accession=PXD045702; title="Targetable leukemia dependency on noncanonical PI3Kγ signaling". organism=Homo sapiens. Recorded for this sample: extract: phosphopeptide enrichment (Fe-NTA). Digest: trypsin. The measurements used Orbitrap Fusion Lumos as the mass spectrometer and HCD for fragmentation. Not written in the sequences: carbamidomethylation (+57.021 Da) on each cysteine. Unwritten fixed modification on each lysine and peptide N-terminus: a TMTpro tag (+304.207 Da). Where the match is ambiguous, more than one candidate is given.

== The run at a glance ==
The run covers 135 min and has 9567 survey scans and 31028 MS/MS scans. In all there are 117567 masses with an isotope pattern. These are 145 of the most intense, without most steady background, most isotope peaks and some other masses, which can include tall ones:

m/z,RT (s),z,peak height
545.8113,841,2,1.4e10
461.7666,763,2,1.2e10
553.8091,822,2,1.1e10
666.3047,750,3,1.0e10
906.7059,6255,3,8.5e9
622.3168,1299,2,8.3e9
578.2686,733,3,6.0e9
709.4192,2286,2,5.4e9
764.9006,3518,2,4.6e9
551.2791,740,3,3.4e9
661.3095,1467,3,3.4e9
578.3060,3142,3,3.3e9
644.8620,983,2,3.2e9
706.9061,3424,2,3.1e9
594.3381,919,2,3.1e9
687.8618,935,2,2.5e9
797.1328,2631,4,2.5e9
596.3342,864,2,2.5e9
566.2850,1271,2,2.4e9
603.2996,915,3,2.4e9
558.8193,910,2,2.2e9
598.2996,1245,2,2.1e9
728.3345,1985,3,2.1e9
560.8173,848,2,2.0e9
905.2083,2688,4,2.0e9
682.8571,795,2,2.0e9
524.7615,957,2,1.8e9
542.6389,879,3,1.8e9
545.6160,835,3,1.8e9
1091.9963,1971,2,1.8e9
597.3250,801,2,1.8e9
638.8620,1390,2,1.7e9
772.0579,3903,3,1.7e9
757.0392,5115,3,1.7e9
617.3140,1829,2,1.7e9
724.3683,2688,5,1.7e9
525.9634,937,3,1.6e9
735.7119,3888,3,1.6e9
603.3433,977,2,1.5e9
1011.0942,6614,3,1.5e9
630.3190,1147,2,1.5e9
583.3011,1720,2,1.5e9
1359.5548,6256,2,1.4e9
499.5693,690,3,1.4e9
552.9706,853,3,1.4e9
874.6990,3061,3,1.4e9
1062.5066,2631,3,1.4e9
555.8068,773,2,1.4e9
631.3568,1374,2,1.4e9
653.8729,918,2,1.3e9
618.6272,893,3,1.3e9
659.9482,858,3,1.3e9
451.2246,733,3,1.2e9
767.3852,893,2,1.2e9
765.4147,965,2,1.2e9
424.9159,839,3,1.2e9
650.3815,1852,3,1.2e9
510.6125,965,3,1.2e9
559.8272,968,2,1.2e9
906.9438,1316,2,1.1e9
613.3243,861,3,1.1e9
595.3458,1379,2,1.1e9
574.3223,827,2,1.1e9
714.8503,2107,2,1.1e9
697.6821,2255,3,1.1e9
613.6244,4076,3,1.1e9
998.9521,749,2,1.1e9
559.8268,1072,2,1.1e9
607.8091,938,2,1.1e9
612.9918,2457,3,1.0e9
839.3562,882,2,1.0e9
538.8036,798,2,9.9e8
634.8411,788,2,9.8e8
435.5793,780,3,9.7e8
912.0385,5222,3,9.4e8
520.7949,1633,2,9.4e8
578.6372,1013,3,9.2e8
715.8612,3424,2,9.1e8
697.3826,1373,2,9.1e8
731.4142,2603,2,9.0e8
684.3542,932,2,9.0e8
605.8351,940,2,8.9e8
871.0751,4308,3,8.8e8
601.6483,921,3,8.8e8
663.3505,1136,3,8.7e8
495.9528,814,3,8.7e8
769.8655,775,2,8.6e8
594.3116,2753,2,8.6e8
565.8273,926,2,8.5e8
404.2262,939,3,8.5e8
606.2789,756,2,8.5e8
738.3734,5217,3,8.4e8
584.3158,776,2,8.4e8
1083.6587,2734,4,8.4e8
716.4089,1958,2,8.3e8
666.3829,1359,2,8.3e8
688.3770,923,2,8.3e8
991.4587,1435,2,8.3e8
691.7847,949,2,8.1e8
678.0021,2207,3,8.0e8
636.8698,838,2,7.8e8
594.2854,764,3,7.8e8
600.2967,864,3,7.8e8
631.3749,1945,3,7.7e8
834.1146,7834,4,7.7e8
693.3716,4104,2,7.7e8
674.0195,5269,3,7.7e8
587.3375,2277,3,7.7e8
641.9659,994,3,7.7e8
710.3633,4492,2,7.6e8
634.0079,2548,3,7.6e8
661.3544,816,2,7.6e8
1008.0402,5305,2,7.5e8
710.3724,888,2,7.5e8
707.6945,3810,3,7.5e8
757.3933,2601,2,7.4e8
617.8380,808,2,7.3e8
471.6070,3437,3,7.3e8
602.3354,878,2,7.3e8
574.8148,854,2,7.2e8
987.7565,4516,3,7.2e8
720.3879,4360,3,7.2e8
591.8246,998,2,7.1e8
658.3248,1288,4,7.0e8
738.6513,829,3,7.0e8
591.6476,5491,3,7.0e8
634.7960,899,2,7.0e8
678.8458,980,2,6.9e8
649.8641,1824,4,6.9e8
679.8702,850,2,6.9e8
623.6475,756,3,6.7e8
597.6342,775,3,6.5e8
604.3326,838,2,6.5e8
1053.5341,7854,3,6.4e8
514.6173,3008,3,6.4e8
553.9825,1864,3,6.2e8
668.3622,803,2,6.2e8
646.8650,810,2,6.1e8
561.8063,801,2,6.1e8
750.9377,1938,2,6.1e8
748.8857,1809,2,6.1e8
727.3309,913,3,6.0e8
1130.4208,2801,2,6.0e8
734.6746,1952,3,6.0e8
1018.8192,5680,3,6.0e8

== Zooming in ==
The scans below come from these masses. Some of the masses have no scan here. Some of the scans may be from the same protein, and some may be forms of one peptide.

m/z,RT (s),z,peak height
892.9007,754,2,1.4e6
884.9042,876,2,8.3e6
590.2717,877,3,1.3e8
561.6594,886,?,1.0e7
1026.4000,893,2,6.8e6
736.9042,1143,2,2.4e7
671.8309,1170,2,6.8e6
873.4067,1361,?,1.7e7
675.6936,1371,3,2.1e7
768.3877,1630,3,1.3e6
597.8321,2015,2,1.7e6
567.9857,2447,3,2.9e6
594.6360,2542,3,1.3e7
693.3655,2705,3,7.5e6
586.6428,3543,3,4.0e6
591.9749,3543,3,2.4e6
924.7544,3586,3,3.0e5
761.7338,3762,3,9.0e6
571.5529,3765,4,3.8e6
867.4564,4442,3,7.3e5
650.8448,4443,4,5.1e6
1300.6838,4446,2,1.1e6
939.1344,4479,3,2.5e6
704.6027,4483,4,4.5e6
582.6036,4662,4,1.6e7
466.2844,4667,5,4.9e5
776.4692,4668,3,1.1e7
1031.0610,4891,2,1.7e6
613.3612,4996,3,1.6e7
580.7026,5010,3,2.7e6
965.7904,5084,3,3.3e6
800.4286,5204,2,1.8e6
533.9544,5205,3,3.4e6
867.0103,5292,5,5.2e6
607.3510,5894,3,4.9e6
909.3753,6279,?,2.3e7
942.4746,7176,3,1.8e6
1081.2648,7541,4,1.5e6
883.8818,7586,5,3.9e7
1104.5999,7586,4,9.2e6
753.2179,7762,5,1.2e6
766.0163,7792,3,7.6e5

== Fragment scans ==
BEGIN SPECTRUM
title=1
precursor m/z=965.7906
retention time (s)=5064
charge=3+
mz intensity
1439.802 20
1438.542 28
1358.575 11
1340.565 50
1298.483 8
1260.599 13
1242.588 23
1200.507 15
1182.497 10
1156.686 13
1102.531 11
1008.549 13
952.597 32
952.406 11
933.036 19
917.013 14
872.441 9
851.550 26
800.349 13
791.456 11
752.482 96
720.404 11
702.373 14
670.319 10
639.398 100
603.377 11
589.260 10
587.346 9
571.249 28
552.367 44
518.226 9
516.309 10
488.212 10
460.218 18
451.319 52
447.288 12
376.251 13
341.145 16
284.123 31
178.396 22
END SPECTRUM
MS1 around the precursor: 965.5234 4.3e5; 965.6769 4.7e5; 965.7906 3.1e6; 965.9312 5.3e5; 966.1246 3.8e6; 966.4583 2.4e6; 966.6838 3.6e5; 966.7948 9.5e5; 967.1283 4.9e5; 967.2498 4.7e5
Peptide call: AAS(ph)ADS(ph)TTEGTPADGFTVLSTK
Estimated confidence: low
Other contenders: AAS(ph)ADST(ph)TEGTPADGFTVLSTK [very low]; AAS(ph)ADSTT(ph)EGTPADGFTVLSTK [very low]
These differ only in where the modification sits.
Fragment assignments, taking the likeliest candidate:
- int(PAD), 284.123
- int(PADG), 341.145
- b1, 376.251
- b2, 447.288
- y1, 451.319
- int(PADGF), 488.212
- b3-98, 516.309
- y2, 552.367
- b4-98, 587.346
- int(PADGFT), 589.260
- y3, 639.398
- b5-98, 702.373
- y11(2+), 720.404
- y4, 752.482
- b5, 800.349
- y5, 851.550
- y6, 952.597
- y8, 1156.686
- b9-98, 1200.507
- b9, 1298.483
- b11-98, 1358.575
- b11-18, 1438.542
- y11, 1439.802

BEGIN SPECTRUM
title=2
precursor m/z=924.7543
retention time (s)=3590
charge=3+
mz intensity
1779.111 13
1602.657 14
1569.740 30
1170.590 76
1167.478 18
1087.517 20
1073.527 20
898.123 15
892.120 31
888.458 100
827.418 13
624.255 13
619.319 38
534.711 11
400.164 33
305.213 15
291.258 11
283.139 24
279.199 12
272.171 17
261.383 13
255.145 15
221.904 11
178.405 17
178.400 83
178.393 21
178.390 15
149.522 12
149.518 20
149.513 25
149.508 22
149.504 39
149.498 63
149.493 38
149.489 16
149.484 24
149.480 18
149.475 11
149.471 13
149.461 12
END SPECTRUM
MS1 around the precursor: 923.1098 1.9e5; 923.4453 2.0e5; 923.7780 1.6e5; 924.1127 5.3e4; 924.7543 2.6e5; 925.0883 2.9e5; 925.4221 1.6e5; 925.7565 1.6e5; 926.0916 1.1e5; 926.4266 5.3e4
Peptide call: MNS(ph)PSQSSPGMNPGQPTSMLSPR
Estimated confidence: fairly high
Other contenders: -
Fragment assignments:
- y2-17, 255.145
- y2, 272.171
- int(PGQ), 283.139
- whole tag, 305.213
- int(PGMN), 400.164
- b3-98, 619.319
- y8, 888.458
- y11, 1170.590
- y15, 1569.740
- b12, 1602.657

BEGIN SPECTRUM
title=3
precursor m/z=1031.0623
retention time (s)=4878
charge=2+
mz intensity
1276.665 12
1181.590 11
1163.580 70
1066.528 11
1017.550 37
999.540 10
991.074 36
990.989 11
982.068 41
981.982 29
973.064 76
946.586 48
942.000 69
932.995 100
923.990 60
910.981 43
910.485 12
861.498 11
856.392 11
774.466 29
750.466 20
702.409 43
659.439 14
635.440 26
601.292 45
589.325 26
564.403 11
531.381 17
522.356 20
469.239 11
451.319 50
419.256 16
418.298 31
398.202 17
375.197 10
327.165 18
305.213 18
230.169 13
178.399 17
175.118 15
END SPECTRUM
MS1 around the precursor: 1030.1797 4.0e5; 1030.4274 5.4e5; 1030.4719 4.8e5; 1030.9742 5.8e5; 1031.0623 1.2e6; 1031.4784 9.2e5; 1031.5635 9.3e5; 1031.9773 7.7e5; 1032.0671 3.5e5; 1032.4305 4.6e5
Peptide call: LLQDSSS(ph)PVDLAK
Estimated confidence: medium
Other contenders: LLQDSS(ph)SPVDLAK [very low]
These differ only in where the modification sits.
Fragment assignments, taking the likeliest candidate:
- whole tag, 305.213
- b1, 418.298
- y1, 451.319
- y2, 522.356
- b2, 531.381
- y3, 635.440
- b3, 659.439
- y4, 750.466
- b4, 774.466
- b5, 861.498
- y6, 946.586
- precursor-98(2+), 982.068
- b7-98, 1017.550

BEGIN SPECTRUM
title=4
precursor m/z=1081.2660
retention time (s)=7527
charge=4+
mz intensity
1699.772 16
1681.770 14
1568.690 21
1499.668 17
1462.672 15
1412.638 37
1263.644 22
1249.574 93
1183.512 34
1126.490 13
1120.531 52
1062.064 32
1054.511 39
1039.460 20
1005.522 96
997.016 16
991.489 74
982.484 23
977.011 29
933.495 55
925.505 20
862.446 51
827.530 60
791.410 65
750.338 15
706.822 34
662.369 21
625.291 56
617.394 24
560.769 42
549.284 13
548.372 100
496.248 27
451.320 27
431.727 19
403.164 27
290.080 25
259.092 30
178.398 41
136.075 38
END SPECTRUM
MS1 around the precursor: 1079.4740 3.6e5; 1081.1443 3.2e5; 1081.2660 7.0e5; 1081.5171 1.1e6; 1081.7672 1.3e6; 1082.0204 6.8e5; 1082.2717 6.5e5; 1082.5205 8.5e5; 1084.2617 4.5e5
Peptide call: EDLEAEEEYSSLCELLGSPEQRPGMQDPLS(ph)PK
Estimated confidence: high
Other contenders: -
Fragment assignments:
- imm(Y), 136.075
- int(EE), 259.092
- int(CE), 290.080
- int(LCE), 403.164
- y1, 451.320
- y2, 548.372
- b2, 549.284
- y3-98, 617.394
- b3, 662.369
- b4, 791.410
- y5-98, 827.530
- b5, 862.446
- y5, 925.505
- y14-98(2+), 933.495
- y15-98(2+), 977.011
- y14(2+), 982.484
- b6, 991.489
- y16-98(2+), 1005.522
- y16(2+), 1054.511
- y17-98(2+), 1062.064
- b7, 1120.531
- b8, 1249.574
- b9, 1412.638
- b10, 1499.668
- b11-18, 1568.690
- b12-18, 1681.770
- b12, 1699.772

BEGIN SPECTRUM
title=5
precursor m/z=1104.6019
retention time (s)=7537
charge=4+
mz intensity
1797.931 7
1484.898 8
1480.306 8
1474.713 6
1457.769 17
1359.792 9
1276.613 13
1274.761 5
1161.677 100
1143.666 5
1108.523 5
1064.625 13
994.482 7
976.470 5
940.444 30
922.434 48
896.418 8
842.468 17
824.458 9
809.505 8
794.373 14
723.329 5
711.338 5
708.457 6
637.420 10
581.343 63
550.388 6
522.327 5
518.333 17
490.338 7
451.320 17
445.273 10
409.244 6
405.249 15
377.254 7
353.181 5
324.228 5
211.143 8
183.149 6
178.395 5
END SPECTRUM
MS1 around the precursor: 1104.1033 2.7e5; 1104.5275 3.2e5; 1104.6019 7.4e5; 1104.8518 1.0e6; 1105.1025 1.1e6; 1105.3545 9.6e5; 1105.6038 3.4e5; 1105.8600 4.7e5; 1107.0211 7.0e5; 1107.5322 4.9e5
Peptide call: AS(ph)PATQPPPLLPPSATGPDATVGGPAPTPLLPPSATASVK
Estimated confidence: fairly high
Other contenders: -
Fragment assignments:
- int(PL-28), 183.149
- int(PL), 211.143
- int(PLL), 324.228
- int(PPSA), 353.181
- int(PPPL), 405.249
- int(PTPL), 409.244
- b2-98, 445.273
- y1, 451.320
- int(PPPLL), 518.333
- int(PTPLL), 522.327
- y2, 550.388
- y9(2+), 581.343
- y3, 637.420
- y4, 708.457
- b4, 711.338
- b5-18, 794.373
- y5, 809.505
- b6-98, 842.468
- b6-18, 922.434
- b6, 940.444
- y8, 1064.625
- y9-18, 1143.666
- y9, 1161.677
- y10, 1274.761
- b11-98, 1359.792
- b11, 1457.769
- y12, 1484.898

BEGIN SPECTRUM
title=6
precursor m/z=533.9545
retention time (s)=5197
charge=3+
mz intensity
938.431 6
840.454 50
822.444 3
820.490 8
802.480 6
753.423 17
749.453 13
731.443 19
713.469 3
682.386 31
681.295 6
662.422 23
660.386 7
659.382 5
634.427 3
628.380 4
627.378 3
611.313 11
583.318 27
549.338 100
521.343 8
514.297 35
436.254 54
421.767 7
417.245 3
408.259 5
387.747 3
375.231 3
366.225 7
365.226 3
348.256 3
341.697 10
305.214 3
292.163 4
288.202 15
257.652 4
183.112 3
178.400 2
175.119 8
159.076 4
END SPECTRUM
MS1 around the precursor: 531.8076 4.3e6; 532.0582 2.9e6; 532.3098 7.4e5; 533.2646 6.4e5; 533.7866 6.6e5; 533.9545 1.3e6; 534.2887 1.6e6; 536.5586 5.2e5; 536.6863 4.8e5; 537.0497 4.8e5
Peptide call: MLISAVS(ph)PEIR
Estimated confidence: high
Other contenders: -
Fragment assignments:
- int(SA), 159.076
- y1, 175.119
- y4(2+), 257.652
- y2, 288.202
- y5-98(2+), 292.163
- whole tag, 305.214
- y6-98(2+), 341.697
- a1, 408.259
- y3, 417.245
- b1, 436.254
- y4, 514.297
- a2, 521.343
- b2, 549.338
- y5-98, 583.318
- a3, 634.427
- b3, 662.422
- y5, 681.295
- y6-98, 682.386
- b4-18, 731.443
- b4, 749.453
- y7-98, 753.423
- b5-18, 802.480
- b5, 820.490
- y8-98, 840.454
- y8, 938.431

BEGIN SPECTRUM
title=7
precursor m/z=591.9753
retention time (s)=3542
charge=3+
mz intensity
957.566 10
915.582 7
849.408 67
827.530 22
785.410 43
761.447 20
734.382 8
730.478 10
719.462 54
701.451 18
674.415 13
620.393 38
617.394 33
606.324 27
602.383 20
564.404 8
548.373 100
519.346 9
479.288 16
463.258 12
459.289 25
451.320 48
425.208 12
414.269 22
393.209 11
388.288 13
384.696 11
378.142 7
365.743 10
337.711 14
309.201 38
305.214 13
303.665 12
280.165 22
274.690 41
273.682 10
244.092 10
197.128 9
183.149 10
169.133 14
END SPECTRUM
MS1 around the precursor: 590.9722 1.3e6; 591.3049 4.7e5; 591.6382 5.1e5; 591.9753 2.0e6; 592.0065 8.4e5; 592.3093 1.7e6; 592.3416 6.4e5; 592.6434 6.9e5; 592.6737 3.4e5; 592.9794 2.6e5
Peptide call: PGM(ox)QDPLS(ph)PK
Estimated confidence: high
Other contenders: -
Fragment assignments:
- int(QD), 244.092
- y2(2+), 274.690
- whole tag, 305.214
- y3-98(2+), 309.201
- y4-98(2+), 365.743
- int(PLS(ph)), 378.142
- y5-98(2+), 414.269
- y1, 451.320
- b2, 459.289
- y5(2+), 463.258
- y2, 548.373
- b3, 606.324
- y3-98, 617.394
- y4-98, 730.478
- b4, 734.382
- b5-64, 785.410
- y5-98, 827.530
- b5, 849.408

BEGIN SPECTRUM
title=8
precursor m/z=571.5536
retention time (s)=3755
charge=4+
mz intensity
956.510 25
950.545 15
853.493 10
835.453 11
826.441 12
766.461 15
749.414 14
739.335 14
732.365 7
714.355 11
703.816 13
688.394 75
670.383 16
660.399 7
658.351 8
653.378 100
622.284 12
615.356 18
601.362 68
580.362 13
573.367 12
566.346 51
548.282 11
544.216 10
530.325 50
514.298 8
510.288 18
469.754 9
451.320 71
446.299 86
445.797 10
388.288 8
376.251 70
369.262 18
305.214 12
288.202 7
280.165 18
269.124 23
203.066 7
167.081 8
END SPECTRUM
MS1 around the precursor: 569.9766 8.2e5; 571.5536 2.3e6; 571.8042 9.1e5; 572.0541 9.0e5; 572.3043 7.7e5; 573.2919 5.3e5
Peptide call: APGASPGNPLS(ph)PSLSDK
Estimated confidence: high
Other contenders: -
Fragment assignments:
- int(SD), 203.066
- int(PGN), 269.124
- whole tag, 305.214
- b1, 376.251
- y1, 451.320
- y7-98(2+), 510.288
- b3, 530.325
- y2, 566.346
- a4, 573.367
- b4, 601.362
- y9-98(2+), 615.356
- y3, 653.378
- a5, 660.399
- b5-18, 670.383
- b5, 688.394
- y12-98(2+), 749.414
- y4, 766.461
- y5, 853.493
- y6, 950.545
- b8, 956.510

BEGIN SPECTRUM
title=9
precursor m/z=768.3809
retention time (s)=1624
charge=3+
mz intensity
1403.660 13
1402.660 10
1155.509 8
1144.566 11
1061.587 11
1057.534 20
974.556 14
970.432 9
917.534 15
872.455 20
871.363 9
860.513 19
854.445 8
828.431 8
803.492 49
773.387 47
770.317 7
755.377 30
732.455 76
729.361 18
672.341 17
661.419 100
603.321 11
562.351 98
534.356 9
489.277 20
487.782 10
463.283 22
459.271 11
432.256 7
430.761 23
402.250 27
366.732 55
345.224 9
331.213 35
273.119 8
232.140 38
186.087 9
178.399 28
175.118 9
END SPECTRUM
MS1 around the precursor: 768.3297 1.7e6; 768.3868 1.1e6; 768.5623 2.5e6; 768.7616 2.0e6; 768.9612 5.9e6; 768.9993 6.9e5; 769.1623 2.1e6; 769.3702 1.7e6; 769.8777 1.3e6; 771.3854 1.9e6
Peptide call: SAVVAAGGGSSGQVTS(ph)NGSIGR
Estimated confidence: high
Other contenders: -
Fragment assignments:
- y1, 175.118
- int(GQ), 186.087
- y2, 232.140
- int(SGQ), 273.119
- y3, 345.224
- y4, 432.256
- b2, 463.283
- y5, 489.277
- a3, 534.356
- b3, 562.351
- y6, 603.321
- b4, 661.419
- y7-98, 672.341
- b5, 732.455
- y7, 770.317
- y8-98, 773.387
- b6, 803.492
- b7, 860.513
- y8, 871.363
- y9-98, 872.455
- b8, 917.534
- y9, 970.432
- b9, 974.556
- y11-98, 1057.534
- b10, 1061.587
- y12-98, 1144.566
- y11, 1155.509
- y16-98, 1402.660
- y16-98 13C, 1403.660

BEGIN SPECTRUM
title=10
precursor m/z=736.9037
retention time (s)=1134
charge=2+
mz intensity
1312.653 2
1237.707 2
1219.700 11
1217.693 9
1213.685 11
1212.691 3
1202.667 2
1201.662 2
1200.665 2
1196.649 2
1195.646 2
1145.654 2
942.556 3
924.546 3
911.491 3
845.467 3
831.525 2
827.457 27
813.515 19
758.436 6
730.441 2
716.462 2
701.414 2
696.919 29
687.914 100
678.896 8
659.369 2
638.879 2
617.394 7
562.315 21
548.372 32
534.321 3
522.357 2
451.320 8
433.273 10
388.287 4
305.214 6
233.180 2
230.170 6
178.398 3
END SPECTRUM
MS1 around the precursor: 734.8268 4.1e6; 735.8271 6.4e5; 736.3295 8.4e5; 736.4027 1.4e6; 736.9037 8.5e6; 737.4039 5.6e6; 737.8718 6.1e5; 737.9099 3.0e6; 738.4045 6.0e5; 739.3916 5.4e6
Peptide call: QEPVS(ph)PK
Estimated confidence: high
Other contenders: -
Fragment assignments:
- whole tag, 305.214
- b1, 433.273
- y1, 451.320
- a2, 534.321
- y2, 548.372
- b2, 562.315
- y3-98, 617.394
- b3, 659.369
- precursor-98(2+), 687.914
- y4-98, 716.462
- a4, 730.441
- b4, 758.436
- y5-98, 813.515
- b5-98, 827.457
- y5, 911.491
- y6-98, 942.556

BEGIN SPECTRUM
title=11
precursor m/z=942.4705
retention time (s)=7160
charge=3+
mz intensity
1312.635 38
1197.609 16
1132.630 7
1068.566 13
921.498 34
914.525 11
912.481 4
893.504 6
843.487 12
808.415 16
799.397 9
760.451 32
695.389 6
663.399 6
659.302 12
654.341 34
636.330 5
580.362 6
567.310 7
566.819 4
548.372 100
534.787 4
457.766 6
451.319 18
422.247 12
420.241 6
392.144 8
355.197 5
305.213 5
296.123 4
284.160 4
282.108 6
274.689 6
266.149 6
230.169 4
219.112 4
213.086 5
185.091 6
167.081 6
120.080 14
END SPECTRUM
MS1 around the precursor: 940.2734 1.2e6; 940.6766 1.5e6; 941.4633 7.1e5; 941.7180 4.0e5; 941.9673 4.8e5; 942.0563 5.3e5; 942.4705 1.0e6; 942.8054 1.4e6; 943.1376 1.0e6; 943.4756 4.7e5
Peptide call: DFSPGLFEDPSVAFAT(ph)PDPK
Estimated confidence: high
Other contenders: -
Fragment assignments:
- imm(F), 120.080
- int(SP-18), 167.081
- int(SP), 185.091
- int(DP), 213.086
- int(AF), 219.112
- int(PSV-18), 266.149
- y2(2+), 274.689
- int(PSV), 284.160
- whole tag, 305.213
- int(SPGL), 355.197
- int(FED), 392.144
- b1, 420.241
- y5-98(2+), 422.247
- y1, 451.319
- y6-98(2+), 457.766
- y2, 548.372
- y8-98(2+), 566.819
- b2, 567.310
- b3-18, 636.330
- b3, 654.341
- int(PGLFED), 659.302
- y3, 663.399
- y4, 760.451
- b5, 808.415
- y5-98, 843.487
- a6, 893.504
- y6-98, 914.525
- b6, 921.498
- b7, 1068.566
- y8-98, 1132.630
- b8, 1197.609
- b9, 1312.635

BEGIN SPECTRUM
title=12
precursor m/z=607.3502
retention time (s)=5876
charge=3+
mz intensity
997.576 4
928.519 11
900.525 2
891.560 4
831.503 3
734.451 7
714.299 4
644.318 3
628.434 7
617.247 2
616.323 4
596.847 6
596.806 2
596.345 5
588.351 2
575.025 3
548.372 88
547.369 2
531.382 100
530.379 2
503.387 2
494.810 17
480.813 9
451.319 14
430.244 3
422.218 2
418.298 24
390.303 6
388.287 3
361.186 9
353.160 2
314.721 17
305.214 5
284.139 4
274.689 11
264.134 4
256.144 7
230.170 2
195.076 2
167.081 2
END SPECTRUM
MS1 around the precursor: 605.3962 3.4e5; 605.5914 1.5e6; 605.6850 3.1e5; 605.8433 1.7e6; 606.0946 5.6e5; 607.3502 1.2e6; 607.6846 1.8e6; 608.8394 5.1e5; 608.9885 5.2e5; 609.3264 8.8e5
Peptide call: ILPPPS(ph)PWPK
Estimated confidence: high
Other contenders: -
Fragment assignments:
- int(PW-28), 256.144
- y2(2+), 274.689
- int(PW), 284.139
- whole tag, 305.214
- a1, 390.303
- b1, 418.298
- y1, 451.319
- a2, 503.387
- b2, 531.382
- y2, 548.372
- y8-98(2+), 596.345
- y7(2+), 596.806
- y8-98(2+) 13C, 596.847
- b3, 628.434
- y3, 734.451
- y4, 831.503
- b6-98, 891.560
- y5-98, 900.525
- y6-98, 997.576

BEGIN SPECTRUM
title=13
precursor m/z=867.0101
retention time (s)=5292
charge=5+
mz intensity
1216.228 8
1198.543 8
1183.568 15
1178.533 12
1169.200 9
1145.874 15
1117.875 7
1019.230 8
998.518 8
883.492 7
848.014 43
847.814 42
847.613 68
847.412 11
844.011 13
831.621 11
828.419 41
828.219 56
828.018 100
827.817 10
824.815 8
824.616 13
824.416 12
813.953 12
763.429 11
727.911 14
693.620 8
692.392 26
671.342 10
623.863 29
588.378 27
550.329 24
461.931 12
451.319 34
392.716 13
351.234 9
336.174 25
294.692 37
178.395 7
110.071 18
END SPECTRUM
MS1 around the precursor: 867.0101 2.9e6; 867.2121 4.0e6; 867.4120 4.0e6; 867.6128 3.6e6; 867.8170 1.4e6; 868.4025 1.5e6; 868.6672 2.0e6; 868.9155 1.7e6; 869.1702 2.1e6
Peptide call: HNDIVDS(ph)DSDAEDRGTLS(ph)AELTAAHFGGGGGLLHK
Estimated confidence: very low
Other contenders: HNDIVDS(ph)DS(ph)DAEDRGTLSAELTAAHFGGGGGLLHK [very low]; HNDIVDSDS(ph)DAEDRGTLS(ph)AELTAAHFGGGGGLLHK [very low]; HNDIVDS(ph)DSDAEDRGT(ph)LSAELTAAHFGGGGGLLHK [very low]
These differ only in where the modification sits.
Fragment assignments, taking the likeliest candidate:
- imm(H), 110.071
- y2(2+), 294.692
- b3(2+), 336.174
- y3(2+), 351.234
- b4(2+), 392.716
- y1, 451.319
- y11(3+), 461.931
- y9(2+), 550.329
- y2, 588.378
- y10(2+), 623.863
- b3, 671.342
- y11(2+), 692.392
- y12(2+), 727.911
- y13(2+), 763.429
- y14(2+), 813.953
- precursor-98(5+), 847.412
- b5, 883.492
- b6, 998.518

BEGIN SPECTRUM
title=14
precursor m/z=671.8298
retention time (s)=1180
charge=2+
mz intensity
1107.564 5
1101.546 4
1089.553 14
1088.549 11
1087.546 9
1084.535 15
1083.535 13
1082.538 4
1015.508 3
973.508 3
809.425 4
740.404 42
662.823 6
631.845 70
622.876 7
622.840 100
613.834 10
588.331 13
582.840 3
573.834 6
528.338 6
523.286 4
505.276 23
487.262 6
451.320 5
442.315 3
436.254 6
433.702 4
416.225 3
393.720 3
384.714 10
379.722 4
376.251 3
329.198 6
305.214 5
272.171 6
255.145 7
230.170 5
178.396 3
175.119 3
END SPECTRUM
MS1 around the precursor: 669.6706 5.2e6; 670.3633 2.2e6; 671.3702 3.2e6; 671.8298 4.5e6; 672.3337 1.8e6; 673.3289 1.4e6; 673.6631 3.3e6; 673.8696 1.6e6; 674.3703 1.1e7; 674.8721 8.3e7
Peptide call: MS(ph)PGVAGSPR
Estimated confidence: high
Other contenders: -
Fragment assignments:
- y1, 175.119
- y2-17, 255.145
- y2, 272.171
- whole tag, 305.214
- y4, 416.225
- b1, 436.254
- y5, 487.262
- b2-98, 505.276
- precursor-98(2+), 622.840
- precursor-18(2+), 662.823
- y8, 740.404
- y9-98, 809.425
- b8-98, 973.508

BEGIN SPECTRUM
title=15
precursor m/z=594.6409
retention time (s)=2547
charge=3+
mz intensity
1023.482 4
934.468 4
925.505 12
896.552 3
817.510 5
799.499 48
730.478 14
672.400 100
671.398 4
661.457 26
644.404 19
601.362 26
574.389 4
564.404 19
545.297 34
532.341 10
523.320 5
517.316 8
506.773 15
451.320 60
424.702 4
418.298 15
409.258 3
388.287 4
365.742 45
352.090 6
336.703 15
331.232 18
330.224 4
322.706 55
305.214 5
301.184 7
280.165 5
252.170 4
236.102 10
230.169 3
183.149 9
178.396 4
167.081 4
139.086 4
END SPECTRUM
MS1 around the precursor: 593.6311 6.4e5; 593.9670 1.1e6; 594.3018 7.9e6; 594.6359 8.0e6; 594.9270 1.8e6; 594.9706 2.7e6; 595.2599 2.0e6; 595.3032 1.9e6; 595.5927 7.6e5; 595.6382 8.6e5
Peptide call: INS(ph)APSS(ph)PIK
Estimated confidence: high
Other contenders: -
Fragment assignments:
- whole tag, 305.214
- y3(2+), 331.232
- int(PSS(ph)), 352.090
- y4-98(2+), 365.742
- y5-98(2+), 409.258
- b1, 418.298
- y1, 451.320
- y6(2+), 506.773
- b2, 532.341
- y2, 564.404
- b3-98, 601.362
- y3, 661.457
- b4-98, 672.400
- y4-98, 730.478
- y5-98, 817.510
- b7-98, 1023.482

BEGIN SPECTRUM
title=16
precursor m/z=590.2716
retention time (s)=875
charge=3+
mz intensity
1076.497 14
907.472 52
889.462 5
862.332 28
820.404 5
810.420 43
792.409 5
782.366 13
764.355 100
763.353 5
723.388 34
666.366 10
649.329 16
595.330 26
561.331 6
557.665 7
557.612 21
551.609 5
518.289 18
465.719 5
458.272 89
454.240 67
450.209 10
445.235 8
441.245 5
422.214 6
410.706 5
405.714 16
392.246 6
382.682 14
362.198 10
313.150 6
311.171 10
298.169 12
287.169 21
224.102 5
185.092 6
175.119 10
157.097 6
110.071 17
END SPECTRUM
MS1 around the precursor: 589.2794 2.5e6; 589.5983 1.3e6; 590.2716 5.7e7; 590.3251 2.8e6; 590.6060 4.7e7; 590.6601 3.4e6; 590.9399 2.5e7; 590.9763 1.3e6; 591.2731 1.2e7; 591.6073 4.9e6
Peptide call: SGS(ph)MDPSGAHPSVR
Estimated confidence: fairly high
Other contenders: S(ph)GSMDPSGAHPSVR [very low]
These differ only in where the modification sits.
Fragment assignments, taking the likeliest candidate:
- imm(H), 110.071
- int(PS-28), 157.097
- y1, 175.119
- int(PS), 185.092
- y5(2+), 298.169
- int(PSGA), 313.150
- y7(2+), 362.198
- b1, 392.246
- y8(2+), 405.714
- y4-17, 441.245
- y9-18(2+), 445.235
- int(PSGAH), 450.209
- y9(2+), 454.240
- y4, 458.272
- b3-98, 518.289
- precursor-98(3+), 557.612
- y5, 595.330
- b4-98, 649.329
- y6, 666.366
- y7, 723.388
- b5-98, 764.355
- y8-18, 792.409
- y8, 810.420
- b5, 862.332
- y9-18, 889.462
- y9, 907.472
- b9-98, 1076.497

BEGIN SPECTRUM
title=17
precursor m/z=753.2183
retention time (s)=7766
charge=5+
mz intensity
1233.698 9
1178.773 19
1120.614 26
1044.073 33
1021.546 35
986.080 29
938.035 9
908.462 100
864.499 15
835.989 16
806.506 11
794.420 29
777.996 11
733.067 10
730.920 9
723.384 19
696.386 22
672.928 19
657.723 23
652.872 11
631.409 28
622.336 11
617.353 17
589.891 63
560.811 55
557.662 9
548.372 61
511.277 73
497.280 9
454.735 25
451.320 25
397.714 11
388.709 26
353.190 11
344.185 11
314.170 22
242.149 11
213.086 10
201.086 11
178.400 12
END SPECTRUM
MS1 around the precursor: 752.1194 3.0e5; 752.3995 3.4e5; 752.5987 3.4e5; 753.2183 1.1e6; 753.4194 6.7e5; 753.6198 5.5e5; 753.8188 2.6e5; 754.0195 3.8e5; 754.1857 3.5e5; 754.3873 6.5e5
Peptide call: ESTTANIVLAEIQPDFGPLTT(ph)PTKPK as its M+1 isotope
Estimated confidence: high
Other contenders: -
Fragment assignments:
- int(AE), 201.086
- int(PD), 213.086
- int(IQ), 242.149
- int(LAE), 314.170
- y1, 451.320
- y2, 548.372
- y9(3+), 557.662
- y5(2+), 589.891
- b3, 622.336
- y6-98(2+), 631.409
- y13(3+), 696.386
- b4, 723.384
- y7(2+), 730.920
- b5, 794.420
- y9(2+), 835.989
- y10(2+), 864.499
- b6, 908.462
- y11(2+), 938.035
- b7, 1021.546
- y13(2+), 1044.073
- b8, 1120.614
- y5, 1178.773
- b9, 1233.698

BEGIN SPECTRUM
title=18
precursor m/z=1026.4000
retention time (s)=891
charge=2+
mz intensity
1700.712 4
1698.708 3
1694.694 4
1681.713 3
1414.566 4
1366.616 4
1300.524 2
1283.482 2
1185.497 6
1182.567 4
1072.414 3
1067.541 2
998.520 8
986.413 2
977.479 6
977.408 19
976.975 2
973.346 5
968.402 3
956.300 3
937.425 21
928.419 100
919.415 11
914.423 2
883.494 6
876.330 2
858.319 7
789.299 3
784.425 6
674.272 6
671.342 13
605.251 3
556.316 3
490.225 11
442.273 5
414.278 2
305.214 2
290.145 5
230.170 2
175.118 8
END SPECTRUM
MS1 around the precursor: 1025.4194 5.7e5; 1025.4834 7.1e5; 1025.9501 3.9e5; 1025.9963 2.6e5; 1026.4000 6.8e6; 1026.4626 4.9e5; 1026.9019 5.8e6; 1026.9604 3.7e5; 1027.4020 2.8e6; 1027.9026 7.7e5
Peptide call: HNDIVDS(ph)DS(ph)DAEDR
Estimated confidence: high
Other contenders: -
Fragment assignments:
- y1, 175.118
- y2, 290.145
- whole tag, 305.214
- a1, 414.278
- b1, 442.273
- y4, 490.225
- b2, 556.316
- y5, 605.251
- b3, 671.342
- y6-98, 674.272
- b4, 784.425
- y7-98, 789.299
- b5, 883.494
- y8-98, 956.300
- precursor-98(2+), 977.408
- b6, 998.520
- b7-98, 1067.541
- b8-98, 1182.567
- y11-98, 1283.482

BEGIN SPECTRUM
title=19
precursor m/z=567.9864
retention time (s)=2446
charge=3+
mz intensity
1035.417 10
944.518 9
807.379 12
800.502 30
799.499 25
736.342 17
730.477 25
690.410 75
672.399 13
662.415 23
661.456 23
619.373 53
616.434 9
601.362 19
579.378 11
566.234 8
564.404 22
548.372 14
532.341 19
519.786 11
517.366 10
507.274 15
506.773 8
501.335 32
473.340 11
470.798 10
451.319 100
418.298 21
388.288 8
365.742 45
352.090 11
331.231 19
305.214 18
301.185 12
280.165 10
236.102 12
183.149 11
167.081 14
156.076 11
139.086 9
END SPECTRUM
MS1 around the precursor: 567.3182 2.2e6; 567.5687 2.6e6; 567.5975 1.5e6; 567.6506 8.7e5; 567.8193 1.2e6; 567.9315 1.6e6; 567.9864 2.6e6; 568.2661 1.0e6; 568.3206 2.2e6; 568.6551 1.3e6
Compared with scan 15, the neutral mass is about 79.96 Da lighter. Shared peaks include that scan's b1, b2, y1, y2, y3, y3(2+) and y6(2+).
Peptide call: INSAPSS(ph)PIK
Estimated confidence: fairly high
Other contenders: -
Fragment assignments:
- whole tag, 305.214
- y3(2+), 331.231
- int(PSS(ph)), 352.090
- y4-98(2+), 365.742
- b1, 418.298
- y1, 451.319
- y6(2+), 506.773
- b2, 532.341
- y2, 564.404
- b3-18, 601.362
- b3, 619.373
- y3, 661.456
- a4, 662.415
- b4-18, 672.399
- b4, 690.410
- y4-98, 730.477

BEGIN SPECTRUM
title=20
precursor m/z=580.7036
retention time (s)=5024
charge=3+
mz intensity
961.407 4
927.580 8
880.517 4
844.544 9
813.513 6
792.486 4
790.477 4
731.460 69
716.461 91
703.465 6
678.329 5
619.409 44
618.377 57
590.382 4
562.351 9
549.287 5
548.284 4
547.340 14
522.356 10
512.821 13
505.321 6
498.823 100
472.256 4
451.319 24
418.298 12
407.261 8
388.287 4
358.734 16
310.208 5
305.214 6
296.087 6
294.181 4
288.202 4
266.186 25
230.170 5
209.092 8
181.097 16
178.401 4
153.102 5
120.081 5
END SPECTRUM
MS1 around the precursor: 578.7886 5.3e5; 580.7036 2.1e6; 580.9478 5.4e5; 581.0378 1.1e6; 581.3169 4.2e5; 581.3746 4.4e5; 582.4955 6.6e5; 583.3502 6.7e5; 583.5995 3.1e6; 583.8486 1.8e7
Peptide call: LEAIIT(-h2o)PPPAK
Estimated confidence: fairly high
Other contenders: -
Fragment assignments:
- int(T(-h2o)P-28), 153.102
- int(T(-h2o)P), 181.097
- int(IT(-h2o)P), 294.181
- whole tag, 305.214
- y3(2+), 310.208
- y4(2+), 358.734
- y5(2+), 407.261
- b1, 418.298
- y1, 451.319
- y7(2+), 505.321
- y2, 522.356
- b2, 547.340
- a3, 590.382
- b3, 618.377
- y3, 619.409
- a4, 703.465
- y4, 716.461
- b4, 731.460
- y5, 813.513
- b5, 844.544
- b6, 927.580

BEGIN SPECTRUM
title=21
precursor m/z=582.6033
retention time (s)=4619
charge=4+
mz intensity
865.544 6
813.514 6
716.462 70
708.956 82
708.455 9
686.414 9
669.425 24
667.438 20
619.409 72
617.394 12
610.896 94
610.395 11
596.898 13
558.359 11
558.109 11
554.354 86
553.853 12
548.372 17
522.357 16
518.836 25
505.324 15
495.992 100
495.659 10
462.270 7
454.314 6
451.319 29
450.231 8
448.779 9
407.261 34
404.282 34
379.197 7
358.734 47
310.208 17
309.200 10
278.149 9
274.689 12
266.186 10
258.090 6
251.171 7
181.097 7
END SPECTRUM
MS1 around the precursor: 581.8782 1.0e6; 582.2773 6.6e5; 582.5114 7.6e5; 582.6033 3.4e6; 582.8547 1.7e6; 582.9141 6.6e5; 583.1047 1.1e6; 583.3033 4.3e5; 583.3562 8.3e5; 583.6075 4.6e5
Compared with scan 20, the neutral mass is about 587.30 Da heavier. Shared peaks include that scan's y1, y2, y3, y3(2+), y4, y4(2+), y5 and y5(2+).
Peptide call: GKLEAIIT(ph)PPPAK
Estimated confidence: high
Other contenders: -
Fragment assignments:
- y3(2+), 310.208
- y4(2+), 358.734
- y5(2+), 407.261
- y6-98(2+), 448.779
- y1, 451.319
- b3(2+), 454.314
- b4(2+), 518.836
- y2, 522.357
- b5(2+), 554.354
- precursor-98(4+), 558.109
- precursor-98(4+) 13C, 558.359
- b6(2+), 610.896
- y3, 619.409
- b7(2+), 667.438
- b8-98(2+), 708.956
- y4, 716.462
- y5, 813.514

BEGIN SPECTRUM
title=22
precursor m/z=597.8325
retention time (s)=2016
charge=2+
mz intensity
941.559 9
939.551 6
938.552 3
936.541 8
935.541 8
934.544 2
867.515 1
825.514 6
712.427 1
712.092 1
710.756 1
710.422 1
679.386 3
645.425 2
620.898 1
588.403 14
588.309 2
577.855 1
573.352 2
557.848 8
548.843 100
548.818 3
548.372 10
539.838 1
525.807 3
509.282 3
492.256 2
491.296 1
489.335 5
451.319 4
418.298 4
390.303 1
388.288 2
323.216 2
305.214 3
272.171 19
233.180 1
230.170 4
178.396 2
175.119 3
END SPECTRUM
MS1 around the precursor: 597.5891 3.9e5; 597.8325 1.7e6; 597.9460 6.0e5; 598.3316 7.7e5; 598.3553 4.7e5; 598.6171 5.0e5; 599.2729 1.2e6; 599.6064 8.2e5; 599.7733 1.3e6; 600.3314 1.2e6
Peptide call: LAVPAS(ph)PR
Estimated confidence: high
Other contenders: -
Fragment assignments:
- y1, 175.119
- y2, 272.171
- whole tag, 305.214
- a1, 390.303
- b1, 418.298
- b2, 489.335
- y5-98, 509.282
- precursor-98(2+), 548.843
- b3, 588.403
- y7-98, 679.386
- b6-98, 825.514

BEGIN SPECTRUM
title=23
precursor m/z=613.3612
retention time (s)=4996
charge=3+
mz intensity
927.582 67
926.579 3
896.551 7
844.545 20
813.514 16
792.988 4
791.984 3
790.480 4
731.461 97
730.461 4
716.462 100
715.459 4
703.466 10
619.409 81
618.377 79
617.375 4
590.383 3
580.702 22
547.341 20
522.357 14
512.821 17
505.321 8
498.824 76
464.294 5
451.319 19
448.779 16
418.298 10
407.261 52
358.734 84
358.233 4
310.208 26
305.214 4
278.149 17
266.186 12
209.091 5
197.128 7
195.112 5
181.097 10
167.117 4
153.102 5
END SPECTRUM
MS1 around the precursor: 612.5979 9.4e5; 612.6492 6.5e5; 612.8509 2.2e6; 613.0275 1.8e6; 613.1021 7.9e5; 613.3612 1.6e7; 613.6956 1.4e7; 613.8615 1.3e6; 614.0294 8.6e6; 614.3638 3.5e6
Relative to scan 21, this peptide measures about 489.32 Da lighter. Shared peaks include that scan's y1, y2, y3, y3(2+), y4, y4(2+), y5 and y5(2+).
Peptide call: LEAIIT(ph)PPPAK
Estimated confidence: high
Other contenders: -
Fragment assignments:
- int(PP-28), 167.117
- int(PP), 195.112
- whole tag, 305.214
- y3(2+), 310.208
- y4(2+), 358.734
- y5(2+), 407.261
- b1, 418.298
- y6-98(2+), 448.779
- y1, 451.319
- y2, 522.357
- b2, 547.341
- precursor-98(3+), 580.702
- a3, 590.383
- b3, 618.377
- y3, 619.409
- a4, 703.466
- y4, 716.462
- b4, 731.461
- y5, 813.514
- b5, 844.545
- y6-98, 896.551
- b6-98, 927.582

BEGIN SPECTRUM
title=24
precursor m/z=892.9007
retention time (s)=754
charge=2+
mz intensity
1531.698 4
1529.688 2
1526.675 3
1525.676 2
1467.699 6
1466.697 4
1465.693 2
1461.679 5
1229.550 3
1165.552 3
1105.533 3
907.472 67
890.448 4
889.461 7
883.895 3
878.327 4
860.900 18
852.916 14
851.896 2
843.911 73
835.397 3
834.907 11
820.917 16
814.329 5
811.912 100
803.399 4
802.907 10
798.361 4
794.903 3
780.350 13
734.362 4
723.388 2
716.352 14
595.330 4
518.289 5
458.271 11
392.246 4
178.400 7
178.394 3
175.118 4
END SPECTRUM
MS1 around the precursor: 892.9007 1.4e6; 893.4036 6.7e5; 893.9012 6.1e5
Relative to scan 16, this peptide measures about 15.99 Da heavier. Recurring here: that scan's b1, y1, y4, y5, y7 and y9. Shifted by that mass: scan 16's b5 to 878.327.
Peptide call: SGS(ph)M(ox)DPSGAHPSVR
Estimated confidence: fairly high
Other contenders: -
Fragment assignments:
- y1, 175.118
- b1, 392.246
- y4, 458.271
- b3-98, 518.289
- y5, 595.330
- y7, 723.388
- b5-98, 780.350
- b5-64, 814.329
- precursor-98(2+), 843.911
- precursor-64(2+), 860.900
- b5, 878.327
- precursor-18(2+), 883.895
- y9-18, 889.461
- y9-17, 890.448
- y9, 907.472
- y11-64, 1105.533
- b10-98, 1229.550

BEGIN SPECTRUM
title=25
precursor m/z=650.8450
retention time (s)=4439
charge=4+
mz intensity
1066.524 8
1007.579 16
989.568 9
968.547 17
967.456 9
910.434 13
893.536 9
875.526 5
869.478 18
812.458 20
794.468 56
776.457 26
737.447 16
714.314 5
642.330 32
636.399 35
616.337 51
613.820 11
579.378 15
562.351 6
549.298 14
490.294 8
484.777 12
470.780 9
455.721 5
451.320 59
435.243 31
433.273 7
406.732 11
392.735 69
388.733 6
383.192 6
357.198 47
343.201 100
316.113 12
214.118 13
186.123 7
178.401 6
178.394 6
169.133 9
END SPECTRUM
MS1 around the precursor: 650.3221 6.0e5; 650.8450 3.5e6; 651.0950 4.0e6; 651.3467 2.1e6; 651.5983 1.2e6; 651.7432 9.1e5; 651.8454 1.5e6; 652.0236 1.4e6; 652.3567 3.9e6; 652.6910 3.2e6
Peptide call: GAGGS(ph)PVGVEEGLVNVGTGQK
Estimated confidence: high
Other contenders: -
Fragment assignments:
- int(VN-28), 186.123
- int(VN), 214.118
- int(EEG), 316.113
- y5-18(2+), 388.733
- b2, 433.273
- y1, 451.320
- b3, 490.294
- y2-17, 562.351
- y2, 579.378
- b5-98, 616.337
- y3, 636.399
- b5, 714.314
- y4, 737.447
- y5-18, 776.457
- y5, 794.468
- b7-98, 812.458
- b8-98, 869.478
- y6-18, 875.526
- y6, 893.536
- b7, 910.434
- b8, 967.456
- b9-98, 968.547
- y7-18, 989.568
- y7, 1007.579
- b9, 1066.524

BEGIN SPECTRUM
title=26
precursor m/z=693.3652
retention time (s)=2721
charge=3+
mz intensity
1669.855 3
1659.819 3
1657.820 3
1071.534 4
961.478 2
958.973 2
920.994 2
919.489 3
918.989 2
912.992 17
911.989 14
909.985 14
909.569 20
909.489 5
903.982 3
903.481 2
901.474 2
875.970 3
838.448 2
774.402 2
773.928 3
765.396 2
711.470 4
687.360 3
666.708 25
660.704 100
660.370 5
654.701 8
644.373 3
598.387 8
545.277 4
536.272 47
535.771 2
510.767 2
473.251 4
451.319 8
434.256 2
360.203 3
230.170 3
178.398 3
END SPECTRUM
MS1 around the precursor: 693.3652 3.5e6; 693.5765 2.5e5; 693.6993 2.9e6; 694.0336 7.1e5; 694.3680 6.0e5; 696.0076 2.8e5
Peptide call: EERPEGS(ph)PTLFK
Estimated confidence: high
Other contenders: -
Fragment assignments:
- b3(2+), 360.203
- b1, 434.256
- y1, 451.319
- b5(2+), 473.251
- b7-98(2+), 536.272
- y2, 598.387
- precursor-98(3+), 660.704
- precursor-18(3+), 687.360
- y3, 711.470
- b11-98(2+), 765.396
- y11-98(2+), 773.928
- y5, 909.569
- b7-98, 1071.534

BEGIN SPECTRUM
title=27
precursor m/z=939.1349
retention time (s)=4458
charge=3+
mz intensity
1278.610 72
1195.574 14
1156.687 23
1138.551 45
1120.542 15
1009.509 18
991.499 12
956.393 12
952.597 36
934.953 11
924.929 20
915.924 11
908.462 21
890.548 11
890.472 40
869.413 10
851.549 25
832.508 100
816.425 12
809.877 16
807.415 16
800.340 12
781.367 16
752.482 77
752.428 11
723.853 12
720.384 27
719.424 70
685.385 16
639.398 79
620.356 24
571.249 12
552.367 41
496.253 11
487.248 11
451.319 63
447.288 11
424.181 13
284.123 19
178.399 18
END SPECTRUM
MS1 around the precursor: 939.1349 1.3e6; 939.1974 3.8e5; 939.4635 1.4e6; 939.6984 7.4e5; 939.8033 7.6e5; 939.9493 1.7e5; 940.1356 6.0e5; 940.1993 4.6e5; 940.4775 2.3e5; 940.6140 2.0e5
Peptide call: AASADSTTEGT(ph)PADGFTVLSTK
Estimated confidence: high
Other contenders: -
Fragment assignments:
- int(PAD), 284.123
- b2, 447.288
- y1, 451.319
- y2, 552.367
- y3, 639.398
- b5, 720.384
- y4, 752.482
- b6, 807.415
- y5, 851.549
- b7, 908.462
- y6, 952.597
- b8-18, 991.499
- b8, 1009.509
- b9-18, 1120.542
- b9, 1138.551
- y8, 1156.687
- b10, 1195.574
- b11-98, 1278.610

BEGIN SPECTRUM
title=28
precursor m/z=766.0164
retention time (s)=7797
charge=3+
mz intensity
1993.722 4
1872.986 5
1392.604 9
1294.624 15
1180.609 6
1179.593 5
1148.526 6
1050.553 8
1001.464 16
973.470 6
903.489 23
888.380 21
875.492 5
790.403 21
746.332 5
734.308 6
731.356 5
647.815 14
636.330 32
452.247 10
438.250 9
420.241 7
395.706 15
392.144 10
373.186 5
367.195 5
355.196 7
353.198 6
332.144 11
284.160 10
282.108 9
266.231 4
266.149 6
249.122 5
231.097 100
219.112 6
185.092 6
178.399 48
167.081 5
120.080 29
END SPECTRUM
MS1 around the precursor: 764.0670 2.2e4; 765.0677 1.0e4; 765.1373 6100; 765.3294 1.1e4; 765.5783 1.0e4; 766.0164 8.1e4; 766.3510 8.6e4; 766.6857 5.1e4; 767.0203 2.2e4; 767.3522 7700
Peptide call: DFS(ph)PGLFEDPSVAFATPD
Estimated confidence: high
Other contenders: -
Fragment assignments:
- imm(F), 120.080
- int(PS-18), 167.081
- int(PS), 185.092
- int(AF), 219.112
- y2, 231.097
- int(PSV-18), 266.149
- int(PSV), 284.160
- y3, 332.144
- int(PSVA), 355.196
- int(FED), 392.144
- b1, 420.241
- b3-98, 636.330
- b3, 734.308
- b5-98, 790.403
- b5, 888.380
- b6-98, 903.489
- a6, 973.470
- b6, 1001.464
- b7-98, 1050.553
- b7, 1148.526
- b8-98, 1179.593
- b9-98, 1294.624
- b9, 1392.604

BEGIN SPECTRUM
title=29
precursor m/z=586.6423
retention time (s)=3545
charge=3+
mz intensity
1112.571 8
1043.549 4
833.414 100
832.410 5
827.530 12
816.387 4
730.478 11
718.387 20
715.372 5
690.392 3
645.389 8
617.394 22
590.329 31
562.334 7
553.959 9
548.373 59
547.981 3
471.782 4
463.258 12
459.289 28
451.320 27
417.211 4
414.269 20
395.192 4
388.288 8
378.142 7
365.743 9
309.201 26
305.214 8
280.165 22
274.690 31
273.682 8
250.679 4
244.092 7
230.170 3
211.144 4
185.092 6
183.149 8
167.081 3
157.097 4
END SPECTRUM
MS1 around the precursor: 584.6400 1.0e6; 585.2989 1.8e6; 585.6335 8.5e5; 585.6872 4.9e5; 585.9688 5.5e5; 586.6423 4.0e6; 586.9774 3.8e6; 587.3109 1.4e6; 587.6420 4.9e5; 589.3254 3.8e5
Against scan 7, the neutral mass is about 16.00 Da lighter. The peaks in common include that scan's b2, y1, y2, y2(2+) and y5(2+). Moved by the same mass: scan 7's b3 to 590.329, b4 to 718.387, b5 to 833.414.
Peptide call: PGMQDPLS(ph)PK
Estimated confidence: high
Other contenders: -
Fragment assignments:
- int(PL-28), 183.149
- int(PL), 211.144
- int(QD), 244.092
- y2(2+), 274.690
- whole tag, 305.214
- y3-98(2+), 309.201
- y4-98(2+), 365.743
- int(PLS(ph)), 378.142
- y5-98(2+), 414.269
- y1, 451.320
- b2, 459.289
- y5(2+), 463.258
- y6-98(2+), 471.782
- y2, 548.373
- a3, 562.334
- b3, 590.329
- y3-98, 617.394
- a4, 690.392
- y3, 715.372
- b4, 718.387
- y4-98, 730.478
- b5-17, 816.387
- y5-98, 827.530
- b5, 833.414
- b7, 1043.549
- b8-98, 1112.571

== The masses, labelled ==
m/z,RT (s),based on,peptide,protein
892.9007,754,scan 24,SGS(ph)M(ox)DPSGAHPSVR,KHDRBS1
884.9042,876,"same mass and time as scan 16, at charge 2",SGS(ph)MDPSGAHPSVR (site uncertain),KHDRBS1
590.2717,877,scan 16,SGS(ph)MDPSGAHPSVR (site uncertain),KHDRBS1
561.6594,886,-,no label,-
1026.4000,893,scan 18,HNDIVDS(ph)DS(ph)DAEDR,NOP14
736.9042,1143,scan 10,QEPVS(ph)PK,NCOA2
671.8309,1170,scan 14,MS(ph)PGVAGSPR,NCOA2
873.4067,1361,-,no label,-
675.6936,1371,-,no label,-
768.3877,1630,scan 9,SAVVAAGGGSSGQVTS(ph)NGSIGR,CLPTM1
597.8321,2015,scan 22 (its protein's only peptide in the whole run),LAVPAS(ph)PR,EPOP (rests on one peptide)
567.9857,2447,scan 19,INSAPSS(ph)PIK,E2F8
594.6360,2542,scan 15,INS(ph)APSS(ph)PIK,E2F8
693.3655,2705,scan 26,EERPEGS(ph)PTLFK,RAI1
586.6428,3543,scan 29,PGMQDPLS(ph)PK,RAI1
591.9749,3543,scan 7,PGM(ox)QDPLS(ph)PK,RAI1
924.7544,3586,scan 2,MNS(ph)PSQSSPGMNPGQPTSMLSPR,NCOA2
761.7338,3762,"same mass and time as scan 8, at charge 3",APGASPGNPLS(ph)PSLSDK,RAI1
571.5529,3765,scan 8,APGASPGNPLS(ph)PSLSDK,RAI1
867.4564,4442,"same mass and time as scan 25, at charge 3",GAGGS(ph)PVGVEEGLVNVGTGQK,RAI1
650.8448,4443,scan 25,GAGGS(ph)PVGVEEGLVNVGTGQK,RAI1
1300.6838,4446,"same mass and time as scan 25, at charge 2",GAGGS(ph)PVGVEEGLVNVGTGQK,RAI1
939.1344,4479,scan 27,AASADSTTEGT(ph)PADGFTVLSTK,MACROH2A1
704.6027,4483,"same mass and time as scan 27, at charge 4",AASADSTTEGT(ph)PADGFTVLSTK,MACROH2A1
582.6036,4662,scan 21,GKLEAIIT(ph)PPPAK,MACROH2A1
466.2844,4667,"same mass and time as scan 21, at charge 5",GKLEAIIT(ph)PPPAK,MACROH2A1
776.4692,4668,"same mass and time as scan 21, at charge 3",GKLEAIIT(ph)PPPAK,MACROH2A1
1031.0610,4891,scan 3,LLQDSSS(ph)PVDLAK (site uncertain),NCOA2
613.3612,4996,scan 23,LEAIIT(ph)PPPAK,MACROH2A1
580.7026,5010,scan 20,LEAIIT(-h2o)PPPAK,MACROH2A1
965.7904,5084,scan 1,AAS(ph)ADS(ph)TTEGTPADGFTVLSTK (site uncertain),MACROH2A1
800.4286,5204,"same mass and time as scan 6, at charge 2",MLISAVS(ph)PEIR,E2F8
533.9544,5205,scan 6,MLISAVS(ph)PEIR,E2F8
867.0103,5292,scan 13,HNDIVDS(ph)DSDAEDRGTLS(ph)AELTAAHFGGGGGLLHK (only a guess),"NOP14, if the peptide is right"
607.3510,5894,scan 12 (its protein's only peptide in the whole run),ILPPPS(ph)PWPK,GGA2 (rests on one peptide)
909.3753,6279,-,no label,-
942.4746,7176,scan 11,DFSPGLFEDPSVAFAT(ph)PDPK,RAI1
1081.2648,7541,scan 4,EDLEAEEEYSSLCELLGSPEQRPGMQDPLS(ph)PK,RAI1
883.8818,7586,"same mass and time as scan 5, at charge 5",AS(ph)PATQPPPLLPPSATGPDATVGGPAPTPLLPPSATASVK,KHDRBS1
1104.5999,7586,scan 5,AS(ph)PATQPPPLLPPSATGPDATVGGPAPTPLLPPSATASVK,KHDRBS1
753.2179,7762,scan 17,ESTTANIVLAEIQPDFGPLTT(ph)PTKPK as its M+1 isotope,E2F8
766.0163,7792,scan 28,DFS(ph)PGLFEDPSVAFATPD,RAI1

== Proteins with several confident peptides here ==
- Scans 1, 20, 21, 23 and 27: 3 peptides of Core histone macro-H2A.1 (MACROH2A1, O75367). These scans cover residues 122-134 and 168-189 of its 369 residues.
- Scans 2, 3, 10 and 14: 4 peptides of Nuclear receptor coactivator 2 (NCOA2, Q15596). These scans cover residues 467-489, 492-501, 693-705 and 732-738 of its 1464 residues.
- Scans 4, 7, 8, 11, 25, 26, 28 and 29: 7 peptides of Retinoic acid-induced protein 1 (RAI1, Q7Z5J4). These scans cover residues 681-700, 863-894, 1260-1271, 1348-1364 and 1370-1390 of its 1906 residues.
- Scans 5, 16 and 24: 2 peptides of KH domain-containing, RNA-binding, signal transduction-associated protein 1 (KHDRBS1, Q07666). These scans cover residues 18-31 and 57-96 of its 443 residues.
- Scans 6, 15, 17 and 19: 3 peptides of Transcription factor E2F8 (E2F8, A0AVK6). These scans cover residues 24-49, 65-75 and 411-420 of its 867 residues.